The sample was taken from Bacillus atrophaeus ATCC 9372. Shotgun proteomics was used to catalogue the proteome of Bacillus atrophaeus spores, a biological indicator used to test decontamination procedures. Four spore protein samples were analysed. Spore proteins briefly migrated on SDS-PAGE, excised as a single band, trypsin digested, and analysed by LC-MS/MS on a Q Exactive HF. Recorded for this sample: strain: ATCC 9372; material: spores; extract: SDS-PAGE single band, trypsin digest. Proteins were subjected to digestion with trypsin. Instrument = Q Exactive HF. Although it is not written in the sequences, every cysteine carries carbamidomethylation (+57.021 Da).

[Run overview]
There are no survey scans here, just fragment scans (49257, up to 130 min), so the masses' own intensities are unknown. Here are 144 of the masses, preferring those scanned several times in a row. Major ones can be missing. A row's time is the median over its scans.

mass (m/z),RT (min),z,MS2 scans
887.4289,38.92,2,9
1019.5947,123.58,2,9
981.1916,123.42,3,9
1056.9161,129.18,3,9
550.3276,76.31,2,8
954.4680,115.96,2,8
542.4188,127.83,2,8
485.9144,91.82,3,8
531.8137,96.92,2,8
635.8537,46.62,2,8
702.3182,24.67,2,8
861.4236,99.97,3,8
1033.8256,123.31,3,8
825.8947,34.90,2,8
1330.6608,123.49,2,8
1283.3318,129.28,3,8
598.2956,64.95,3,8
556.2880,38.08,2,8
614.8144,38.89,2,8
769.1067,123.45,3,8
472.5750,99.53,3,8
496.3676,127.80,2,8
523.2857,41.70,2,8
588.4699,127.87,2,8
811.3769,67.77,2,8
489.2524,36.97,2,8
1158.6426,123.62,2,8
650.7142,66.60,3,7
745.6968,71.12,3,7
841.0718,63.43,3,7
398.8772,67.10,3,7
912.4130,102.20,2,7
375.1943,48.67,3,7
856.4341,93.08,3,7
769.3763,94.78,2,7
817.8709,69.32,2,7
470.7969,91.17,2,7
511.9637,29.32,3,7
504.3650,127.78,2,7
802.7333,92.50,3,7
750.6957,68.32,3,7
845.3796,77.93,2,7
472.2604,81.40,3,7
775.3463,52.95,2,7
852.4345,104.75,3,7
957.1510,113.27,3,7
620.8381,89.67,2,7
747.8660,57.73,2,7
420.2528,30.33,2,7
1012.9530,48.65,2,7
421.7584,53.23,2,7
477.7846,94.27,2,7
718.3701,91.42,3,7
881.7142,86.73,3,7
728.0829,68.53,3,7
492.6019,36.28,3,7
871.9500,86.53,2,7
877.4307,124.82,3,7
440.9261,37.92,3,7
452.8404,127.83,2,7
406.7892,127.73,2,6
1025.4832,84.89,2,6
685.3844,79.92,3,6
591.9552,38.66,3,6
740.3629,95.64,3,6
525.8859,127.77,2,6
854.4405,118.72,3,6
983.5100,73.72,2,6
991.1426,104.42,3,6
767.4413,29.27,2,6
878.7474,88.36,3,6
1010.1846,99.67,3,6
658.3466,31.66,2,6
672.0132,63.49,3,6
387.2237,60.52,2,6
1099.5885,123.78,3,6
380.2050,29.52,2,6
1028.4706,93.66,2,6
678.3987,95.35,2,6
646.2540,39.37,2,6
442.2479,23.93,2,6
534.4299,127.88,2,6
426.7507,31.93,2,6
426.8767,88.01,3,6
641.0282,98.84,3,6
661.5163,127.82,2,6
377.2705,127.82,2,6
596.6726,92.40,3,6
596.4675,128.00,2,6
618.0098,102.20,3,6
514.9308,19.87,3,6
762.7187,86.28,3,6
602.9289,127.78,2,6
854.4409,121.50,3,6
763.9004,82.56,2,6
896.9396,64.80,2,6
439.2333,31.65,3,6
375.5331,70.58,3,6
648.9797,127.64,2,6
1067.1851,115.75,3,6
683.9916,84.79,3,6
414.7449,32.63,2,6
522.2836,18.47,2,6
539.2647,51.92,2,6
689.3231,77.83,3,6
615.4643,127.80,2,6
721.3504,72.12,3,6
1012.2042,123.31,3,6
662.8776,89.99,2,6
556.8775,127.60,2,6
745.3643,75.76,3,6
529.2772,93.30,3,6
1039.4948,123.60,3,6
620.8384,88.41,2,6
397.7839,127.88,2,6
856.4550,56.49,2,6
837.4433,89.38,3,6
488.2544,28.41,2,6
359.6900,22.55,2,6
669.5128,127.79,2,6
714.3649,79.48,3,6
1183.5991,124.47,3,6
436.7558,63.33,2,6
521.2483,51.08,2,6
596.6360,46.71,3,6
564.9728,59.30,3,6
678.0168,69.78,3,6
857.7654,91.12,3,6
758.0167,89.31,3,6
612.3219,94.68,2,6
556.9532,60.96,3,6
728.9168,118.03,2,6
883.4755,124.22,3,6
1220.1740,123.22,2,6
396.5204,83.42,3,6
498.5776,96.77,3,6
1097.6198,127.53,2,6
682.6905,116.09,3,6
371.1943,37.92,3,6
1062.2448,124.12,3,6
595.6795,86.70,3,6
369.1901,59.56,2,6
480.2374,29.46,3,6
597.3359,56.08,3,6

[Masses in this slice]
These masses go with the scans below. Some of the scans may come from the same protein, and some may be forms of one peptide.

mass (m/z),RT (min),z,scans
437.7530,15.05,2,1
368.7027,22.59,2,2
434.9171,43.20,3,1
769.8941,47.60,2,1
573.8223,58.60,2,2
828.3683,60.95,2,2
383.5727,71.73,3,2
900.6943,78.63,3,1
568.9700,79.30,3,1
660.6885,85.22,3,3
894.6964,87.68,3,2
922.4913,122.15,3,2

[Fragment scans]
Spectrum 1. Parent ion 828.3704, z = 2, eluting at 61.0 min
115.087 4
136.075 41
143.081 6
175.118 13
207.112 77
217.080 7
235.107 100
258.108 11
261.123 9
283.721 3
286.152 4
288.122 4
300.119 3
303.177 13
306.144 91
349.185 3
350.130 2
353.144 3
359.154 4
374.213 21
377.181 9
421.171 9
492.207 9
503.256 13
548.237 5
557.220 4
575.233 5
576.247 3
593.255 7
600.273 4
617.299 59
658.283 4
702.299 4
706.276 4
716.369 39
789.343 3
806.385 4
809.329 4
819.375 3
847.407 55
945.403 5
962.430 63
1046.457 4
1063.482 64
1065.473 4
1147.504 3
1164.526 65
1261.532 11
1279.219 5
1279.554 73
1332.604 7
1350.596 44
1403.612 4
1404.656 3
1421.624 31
Assignments: 175.118 y1+ +R; 303.177 y2+ +Q; 374.213 y3+ +A; 503.256 y4+ +E; 617.299 y5+ +N; 716.369 y6+ +V; 847.407 y7+ +M; 962.430 y8+ +D; 1063.482 y9+ +T; 1164.526 y10+ +T; 1279.554 y11+ +D; 1350.596 y12+ +A; 1421.624 y13+ +A; 235.107 b2+ +AY; 306.144 b3+ +A; 377.181 b4+ +A; 492.207 b5+ +D; 593.255 b6+ +T; 809.329 b8+ +TD; 286.152 y2-NH3+; 600.273 y5-NH3+; 945.403 y8-NH3+; 1046.457 y9-NH3+; 1147.504 y10-NH3+; 1403.612 y13-H2O+; 207.112 a2+; 349.185 a4+; 115.087 int(AA-CO); 143.081 int(AA); 217.080 int(DT); 258.108 int(AAD); 359.154 int(AADT); 421.171 int(YAAD); 136.075 imm(Y)
Peptide candidates:
1) AYAADTTDMVNEAQR [very high, 99%]
From: 33 kDa chaperonin (hslO, A0ABM5M3H8)

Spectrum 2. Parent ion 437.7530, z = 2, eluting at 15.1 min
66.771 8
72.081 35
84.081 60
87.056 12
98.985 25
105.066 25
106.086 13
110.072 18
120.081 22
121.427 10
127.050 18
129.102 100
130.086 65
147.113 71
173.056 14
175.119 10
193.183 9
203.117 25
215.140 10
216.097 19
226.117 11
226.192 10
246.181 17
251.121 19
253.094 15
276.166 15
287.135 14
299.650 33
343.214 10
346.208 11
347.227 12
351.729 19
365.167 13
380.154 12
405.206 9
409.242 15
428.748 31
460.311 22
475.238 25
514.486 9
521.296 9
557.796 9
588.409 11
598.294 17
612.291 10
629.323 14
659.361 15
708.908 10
Assignments: 147.113 y1+ +K; 246.181 y2+ +V; 347.227 y3+ +T; 460.311 y4+ +L; 588.409 y5+ +K; 351.729 y6++ +N; 409.242 y7++ +D; 173.056 b2+ +GD; 629.323 b6+; 129.102 y1-H2O+; 130.086 y1-NH3+; 343.214 y6-NH3++; 612.291 b6-NH3+; 428.748 precursor-H2O++; 72.081 imm(V); 84.081 imm(K-NH3); 87.056 imm(N)
Peptide candidates:
1) GDNKLTVK [very high, 99%]
From: 33 kDa chaperonin (hslO, A0ABM5M3H8)

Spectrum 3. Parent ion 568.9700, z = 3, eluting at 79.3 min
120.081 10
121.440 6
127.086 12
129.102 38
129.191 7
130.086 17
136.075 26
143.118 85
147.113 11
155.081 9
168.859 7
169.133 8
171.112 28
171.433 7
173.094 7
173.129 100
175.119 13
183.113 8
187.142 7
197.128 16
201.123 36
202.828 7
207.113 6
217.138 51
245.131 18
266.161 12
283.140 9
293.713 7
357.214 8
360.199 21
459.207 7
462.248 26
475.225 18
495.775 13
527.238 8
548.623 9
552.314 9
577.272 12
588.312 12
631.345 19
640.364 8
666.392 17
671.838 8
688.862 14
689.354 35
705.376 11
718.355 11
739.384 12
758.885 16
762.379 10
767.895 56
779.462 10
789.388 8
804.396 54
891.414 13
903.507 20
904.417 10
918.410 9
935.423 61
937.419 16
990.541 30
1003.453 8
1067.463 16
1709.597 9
Assignments: 175.119 y1+ +R; 462.248 y4+ +VGM; 577.272 y5+ +D; 705.376 y6+ +K; 903.507 y8+ +VV; 990.541 y9+ +S; 495.775 y9++; 552.314 y10++ +L; 631.345 y12++ +GT; 688.862 y13++ +D; 739.384 y14++ +T; 767.895 y15++ +G; 171.112 b2+ +AV; 758.885 y15-H2O++; 143.118 a2+
Peptide candidates:
1) AVGTDGTLSVVKDVGMR [very high, 99%]
From: 33 kDa chaperonin (hslO, A0ABM5M3H8)
Likely co-fragmented peptide: GPQIMLYDASM[Oxidation]ISHK [z=3] - 147.113 y1+; 155.081 b2+; 283.140 b3+; 718.355 y6+; 789.388 y7+; 904.417 y8+

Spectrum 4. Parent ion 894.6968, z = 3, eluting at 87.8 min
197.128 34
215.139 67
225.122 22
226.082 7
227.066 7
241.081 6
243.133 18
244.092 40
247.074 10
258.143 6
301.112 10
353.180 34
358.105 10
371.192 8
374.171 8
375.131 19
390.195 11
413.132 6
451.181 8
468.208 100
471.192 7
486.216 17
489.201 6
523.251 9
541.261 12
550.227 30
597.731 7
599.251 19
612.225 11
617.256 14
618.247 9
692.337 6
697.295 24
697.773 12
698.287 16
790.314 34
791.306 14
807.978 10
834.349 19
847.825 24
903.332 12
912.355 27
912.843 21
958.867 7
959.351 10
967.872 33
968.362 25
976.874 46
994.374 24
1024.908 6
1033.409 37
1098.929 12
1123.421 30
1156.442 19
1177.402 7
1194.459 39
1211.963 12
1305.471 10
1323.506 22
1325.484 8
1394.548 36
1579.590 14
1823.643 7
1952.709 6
Assignments: 390.195 y3+ +NEK; 550.227 y4+ +C; 697.295 y5+ +F; 834.349 y6+ +H; 994.374 y7+ +C; 1123.421 y8+ +E; 1194.459 y9+ +A; 597.731 y9++; 1323.506 y10+ +E; 1394.548 y11+ +A; 697.773 y11++; 790.314 y13++ +GQ; 847.825 y14++ +D; 912.355 y15++ +E; 1952.709 y16+ +E; 976.874 y16++; 1033.409 y17++ +I; 1098.929 y18++ +M; 1156.442 y19++ +D; 243.133 b2+ +EI; 371.192 b3+ +Q; 486.216 b4+ +D; 617.256 b5+ +M; 258.143 y2-H2O+; 903.332 y15-H2O++; 967.872 y16-H2O++; 968.362 y16-NH3++; 1024.908 y17-NH3++; 1211.963 y20-NH3++; 225.122 b2-H2O+; 353.180 b3-H2O+; 468.208 b4-H2O+; 599.251 b5-H2O+; 215.139 a2+; 244.092 int(QD); 247.074 int(DM); 301.112 int(DGQ); 374.171 int(MIE); 375.131 int(QDM); 489.201 int(DMIE)
Peptide candidates:
1) EIQDMIEEDGQAEAECHFCNEK [very high, 99%]
From: 33 kDa chaperonin (hslO, A0ABM5M3H8)

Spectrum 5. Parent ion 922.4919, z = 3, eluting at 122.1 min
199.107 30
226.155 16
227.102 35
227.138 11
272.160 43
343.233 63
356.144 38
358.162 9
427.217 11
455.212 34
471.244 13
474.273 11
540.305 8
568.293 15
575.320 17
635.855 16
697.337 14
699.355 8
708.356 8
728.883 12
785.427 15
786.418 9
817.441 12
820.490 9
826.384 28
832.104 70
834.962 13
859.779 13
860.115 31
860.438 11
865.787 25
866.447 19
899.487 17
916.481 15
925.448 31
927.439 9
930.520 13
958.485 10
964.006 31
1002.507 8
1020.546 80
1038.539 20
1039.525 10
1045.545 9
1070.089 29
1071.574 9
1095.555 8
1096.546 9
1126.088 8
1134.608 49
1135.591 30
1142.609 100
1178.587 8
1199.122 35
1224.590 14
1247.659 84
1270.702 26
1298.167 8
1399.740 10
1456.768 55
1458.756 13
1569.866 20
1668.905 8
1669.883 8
Assignments: 343.233 y3+ +PVK; 474.273 y4+ +M; 575.320 y5+ +T; 817.441 y7+ +LE; 930.520 y8+ +I; 1045.545 y9+ +D; 1142.609 y10+ +P; 1270.702 y11+ +K; 635.855 y11++; 1399.740 y12+ +E; 1456.768 y13+ +G; 728.883 y13++; 1569.866 y14+ +L; 785.427 y14++; 1668.905 y15+ +V; 834.962 y15++; 899.487 y16++ +E; 964.006 y17++ +E; 1020.546 y18++ +L; 1070.089 y19++ +V; 1134.608 y20++ +E; 1199.122 y21++ +E; 1247.659 y22++ +P; 832.104 y22+++; 1298.167 y23++ +T; 865.787 y23+++; 272.160 b3+ +GLT; 1126.088 y20-NH3++; 708.356 b7-H2O+; 1178.587 b11-H2O+; 916.481 precursor-H2O+++; 199.107 int(TP); 226.155 int(KP); 227.102 int(PE); 356.144 int(PEE); 358.162 int(EEV); 455.212 int(PEEV); 471.244 int(EEVL); 568.293 int(PEEVL); 697.337 int(PEEVLE)
Peptide candidates:
1) GLTPEEVLEEVLGEKPDILETMPVK [very high, 99%]
From: 33 kDa chaperonin (hslO, A0ABM5M3H8)

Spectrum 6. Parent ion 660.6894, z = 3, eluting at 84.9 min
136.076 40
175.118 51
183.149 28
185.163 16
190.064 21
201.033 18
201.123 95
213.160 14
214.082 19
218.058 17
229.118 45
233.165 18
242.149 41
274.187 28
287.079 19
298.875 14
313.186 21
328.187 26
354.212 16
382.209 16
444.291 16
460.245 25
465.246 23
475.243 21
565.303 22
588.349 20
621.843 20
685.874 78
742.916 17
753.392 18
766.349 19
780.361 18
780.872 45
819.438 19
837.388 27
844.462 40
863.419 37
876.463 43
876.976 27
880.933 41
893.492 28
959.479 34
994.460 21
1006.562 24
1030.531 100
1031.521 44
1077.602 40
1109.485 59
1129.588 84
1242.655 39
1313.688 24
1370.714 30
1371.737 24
Assignments: 175.118 y1+ +R; 274.187 y2+ +V; 460.245 y4+ +GE; 588.349 y5+ +K; 844.462 y8+ +ANA; 959.479 y9+ +D; 1030.531 y10+ +A; 1129.588 y11+ +V; 565.303 y11++; 621.843 y12++ +I; 1370.714 y14+ +GA; 685.874 y14++; 819.438 y17++ +GPI; 876.463 y19++ +GG; 229.118 b2+ +VE; 201.123 a2+; 185.163 int(IV-CO); 213.160 int(IV); 242.149 int(IGA)
Peptide candidates:
1) VEGGGPIGAIVADANAKGEVR [very high, 99%]
From: 33 kDa chaperonin (hslO, A0ABM5M3H8)

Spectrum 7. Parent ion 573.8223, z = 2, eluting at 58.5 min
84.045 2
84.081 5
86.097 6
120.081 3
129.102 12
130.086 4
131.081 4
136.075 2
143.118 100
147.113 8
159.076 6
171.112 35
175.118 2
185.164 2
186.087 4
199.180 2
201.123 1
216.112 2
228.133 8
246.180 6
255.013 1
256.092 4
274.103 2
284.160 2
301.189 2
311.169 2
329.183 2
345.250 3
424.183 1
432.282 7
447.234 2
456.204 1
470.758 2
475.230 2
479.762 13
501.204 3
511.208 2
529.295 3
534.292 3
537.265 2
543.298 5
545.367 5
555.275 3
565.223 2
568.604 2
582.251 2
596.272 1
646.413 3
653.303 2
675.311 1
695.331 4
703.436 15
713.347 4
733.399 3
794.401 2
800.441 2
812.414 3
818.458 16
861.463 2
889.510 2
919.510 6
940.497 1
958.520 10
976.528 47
Against scan 3, the neutral mass is about 558.26 Da lighter. Recurring here: scan 3's b2+. Moved by the same mass: scan 3's y6+ to 147.113 (y1+ here), y8+ to 345.250 (y3+ here), y9+ to 432.282 (y4+ here).
Assignments: 147.113 y1+ +K; 246.180 y2+ +V; 345.250 y3+ +V; 432.282 y4+ +S; 545.367 y5+ +L; 646.413 y6+ +T; 703.436 y7+ +G; 818.458 y8+ +D; 919.510 y9+ +T; 976.528 y10+ +G; 171.112 b2+ +AV; 228.133 b3+ +G; 329.183 b4+ +T; 129.102 y1-H2O+; 130.086 y1-NH3+; 800.441 y8-H2O+; 958.520 y10-H2O+; 479.762 y10-H2O++; 529.295 y11-H2O++; 311.169 b4-H2O+; 143.118 a2+; 301.189 a4+; 131.081 int(GT-CO); 159.076 int(GT); 201.123 int(LS); 256.092 int(GTD-H2O); 274.103 int(GTD); 84.081 imm(K-NH3); 86.097 imm(L/I)
Peptide candidates:
1) AVGTDGTLSVVK [very high, 99%]
From: 33 kDa chaperonin (hslO, A0ABM5M3H8)

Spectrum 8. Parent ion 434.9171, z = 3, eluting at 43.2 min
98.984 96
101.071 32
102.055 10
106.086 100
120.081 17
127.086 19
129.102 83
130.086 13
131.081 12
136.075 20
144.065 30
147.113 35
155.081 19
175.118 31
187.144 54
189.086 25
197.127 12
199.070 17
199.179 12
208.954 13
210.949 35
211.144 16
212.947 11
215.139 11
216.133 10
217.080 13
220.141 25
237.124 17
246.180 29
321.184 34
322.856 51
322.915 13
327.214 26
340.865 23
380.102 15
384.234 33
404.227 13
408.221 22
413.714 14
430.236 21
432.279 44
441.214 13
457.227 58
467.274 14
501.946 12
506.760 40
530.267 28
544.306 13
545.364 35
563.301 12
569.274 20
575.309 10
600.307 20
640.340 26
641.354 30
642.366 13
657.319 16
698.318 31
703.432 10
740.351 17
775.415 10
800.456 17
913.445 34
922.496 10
Compared with scan 7, this peptide measures about 156.10 Da heavier. The peaks in common include scan 7's y1+, y2+, y4+, y5+ and y7+. Moved by the same mass: scan 7's b2+ to 327.214 (b3+ here), b3+ to 384.234 (b4+ here).
Assignments: 147.113 y1+ +K; 246.180 y2+ +V; 432.279 y4+ +SV; 545.364 y5+ +L; 703.432 y7+ +GT; 327.214 b3+ +RAV; 384.234 b4+ +G; 600.307 b6+ +TD; 129.102 y1-H2O+; 130.086 y1-NH3+; 800.456 y8-H2O+; 467.274 b5-H2O+
Peptide candidates:
1) RAVGTDGTLSVVK [very high, 99%]
From: 33 kDa chaperonin (hslO, A0ABM5M3H8)

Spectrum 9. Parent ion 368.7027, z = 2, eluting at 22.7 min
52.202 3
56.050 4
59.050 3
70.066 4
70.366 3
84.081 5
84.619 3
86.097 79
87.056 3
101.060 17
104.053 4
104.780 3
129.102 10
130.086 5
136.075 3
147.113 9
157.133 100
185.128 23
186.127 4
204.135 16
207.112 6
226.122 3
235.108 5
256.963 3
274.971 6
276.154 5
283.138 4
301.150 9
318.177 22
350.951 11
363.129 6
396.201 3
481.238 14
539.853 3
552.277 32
Assignments: 147.113 y1+ +K; 204.135 y2+ +G; 318.177 y3+ +N; 481.238 y4+ +Y; 552.277 y5+ +A; 185.128 b2+ +AL; 129.102 y1-H2O+; 130.086 y1-NH3+; 301.150 y3-NH3+; 157.133 a2+; 207.112 int(AY-CO); 235.108 int(AY); 84.081 imm(K-NH3); 86.097 imm(L/I); 87.056 imm(N); 136.075 imm(Y)
Peptide candidates:
1) ALAYNGK [very high, 99%]
From: 33 kDa chaperonin (hslO, A0ABM5M3H8)

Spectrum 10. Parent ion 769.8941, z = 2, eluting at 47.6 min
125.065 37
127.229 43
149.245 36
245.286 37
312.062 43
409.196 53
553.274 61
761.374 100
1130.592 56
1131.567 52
Assignments: 1130.592 y11+; 409.196 b3+ +RHD; 761.374 precursor-NH3++
Peptide candidates:
1) RHDTWPTASAAIGR [low, 60%]
From: 33 kDa chaperonin (hslO, A0ABM5M3H8), if the peptide is right

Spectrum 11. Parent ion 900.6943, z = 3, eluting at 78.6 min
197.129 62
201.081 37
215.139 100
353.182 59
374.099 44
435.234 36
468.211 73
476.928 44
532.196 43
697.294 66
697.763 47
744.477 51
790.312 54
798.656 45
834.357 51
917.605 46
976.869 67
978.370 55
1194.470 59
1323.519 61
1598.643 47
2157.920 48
Assignments: 697.294 y5+; 834.357 y6+ +H; 1194.470 y9+ +AEC; 1323.519 y10+ +E; 697.763 y11++ +A; 790.312 y13++ +GQ; 976.869 y16++ +EED; 353.182 b3-H2O+; 468.211 b4-H2O+; 215.139 a2+
Peptide candidates:
1) EIQDM[Oxidation]IEEDGQAEAECHFCNEK via the M+2 peak [high, 90%]
From: 33 kDa chaperonin (hslO, A0ABM5M3H8)

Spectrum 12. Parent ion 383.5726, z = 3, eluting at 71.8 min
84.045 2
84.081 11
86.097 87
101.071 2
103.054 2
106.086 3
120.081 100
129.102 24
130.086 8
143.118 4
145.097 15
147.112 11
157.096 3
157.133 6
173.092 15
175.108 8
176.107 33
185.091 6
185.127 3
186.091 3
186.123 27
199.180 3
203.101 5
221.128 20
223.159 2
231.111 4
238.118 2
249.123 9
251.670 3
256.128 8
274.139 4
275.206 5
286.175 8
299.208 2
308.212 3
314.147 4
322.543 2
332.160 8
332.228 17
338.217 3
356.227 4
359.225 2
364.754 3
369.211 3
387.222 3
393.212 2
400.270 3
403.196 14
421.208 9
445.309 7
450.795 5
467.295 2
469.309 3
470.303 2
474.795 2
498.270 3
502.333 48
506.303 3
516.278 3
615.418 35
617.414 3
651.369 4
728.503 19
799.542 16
Assignments: 147.112 y1+ +K; 275.206 y2+ +K; 332.228 y3+ +G; 445.309 y4+ +L; 223.159 y4++; 502.333 y5+ +G; 251.670 y5++; 615.418 y6+ +L; 308.212 y6++; 728.503 y7+ +I; 364.754 y7++; 799.542 y8+ +A; 400.270 y8++; 450.795 y9++ +T; 249.123 b2+ +FT; 421.208 b4+ +TA; 129.102 y1-H2O+; 130.086 y1-NH3+; 231.111 b2-H2O+; 332.160 b3-H2O+; 403.196 b4-H2O+; 516.278 b5-H2O+; 221.128 a2+; 393.212 a4+; 145.097 int(TA-CO); 157.133 int(AI-CO); 173.092 int(TA); 175.108 int(TT-CO); 185.091 int(TT-H2O); 185.127 int(AI); 186.123 int(GK); 203.101 int(TT); 256.128 int(TTA-H2O); 274.139 int(TTA); 286.175 int(TAI); 299.208 int(LGK); 356.227 int(GLGK); 387.222 int(TTAI); 84.081 imm(K-NH3); 86.097 imm(L/I); 120.081 imm(F)
Peptide candidates:
1) FTTAILGLGKK [very high, 99%]
From: 33 kDa chaperonin (hslO, A0ABM5M3H8)

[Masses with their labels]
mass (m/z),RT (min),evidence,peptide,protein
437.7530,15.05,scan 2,GDNKLTVK,hslO
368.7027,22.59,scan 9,ALAYNGK,hslO
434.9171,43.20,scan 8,RAVGTDGTLSVVK,hslO
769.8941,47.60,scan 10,RHDTWPTASAAIGR (uncertain),"hslO, if the peptide is right"
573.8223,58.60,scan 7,AVGTDGTLSVVK,hslO
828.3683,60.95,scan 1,AYAADTTDMVNEAQR,hslO
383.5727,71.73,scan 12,FTTAILGLGKK,hslO
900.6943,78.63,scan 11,EIQDM[Oxidation]IEEDGQAEAECHFCNEK via the M+2 peak,hslO
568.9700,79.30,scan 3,AVGTDGTLSVVKDVGMR,hslO
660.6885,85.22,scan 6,VEGGGPIGAIVADANAKGEVR,hslO
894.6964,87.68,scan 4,EIQDMIEEDGQAEAECHFCNEK,hslO
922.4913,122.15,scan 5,GLTPEEVLEEVLGEKPDILETMPVK,hslO

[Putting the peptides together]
- Scans 1, 2, 3, 4, 5, 6, 7, 8, 9, 11 and 12: 10 peptides of 33 kDa chaperonin (hslO, A0ABM5M3H8). These scans cover residues 7-13, 16-30, 58-86, 108-125, 208-232 and 242-274 of its 291 residues. Scan 10 may belong here too.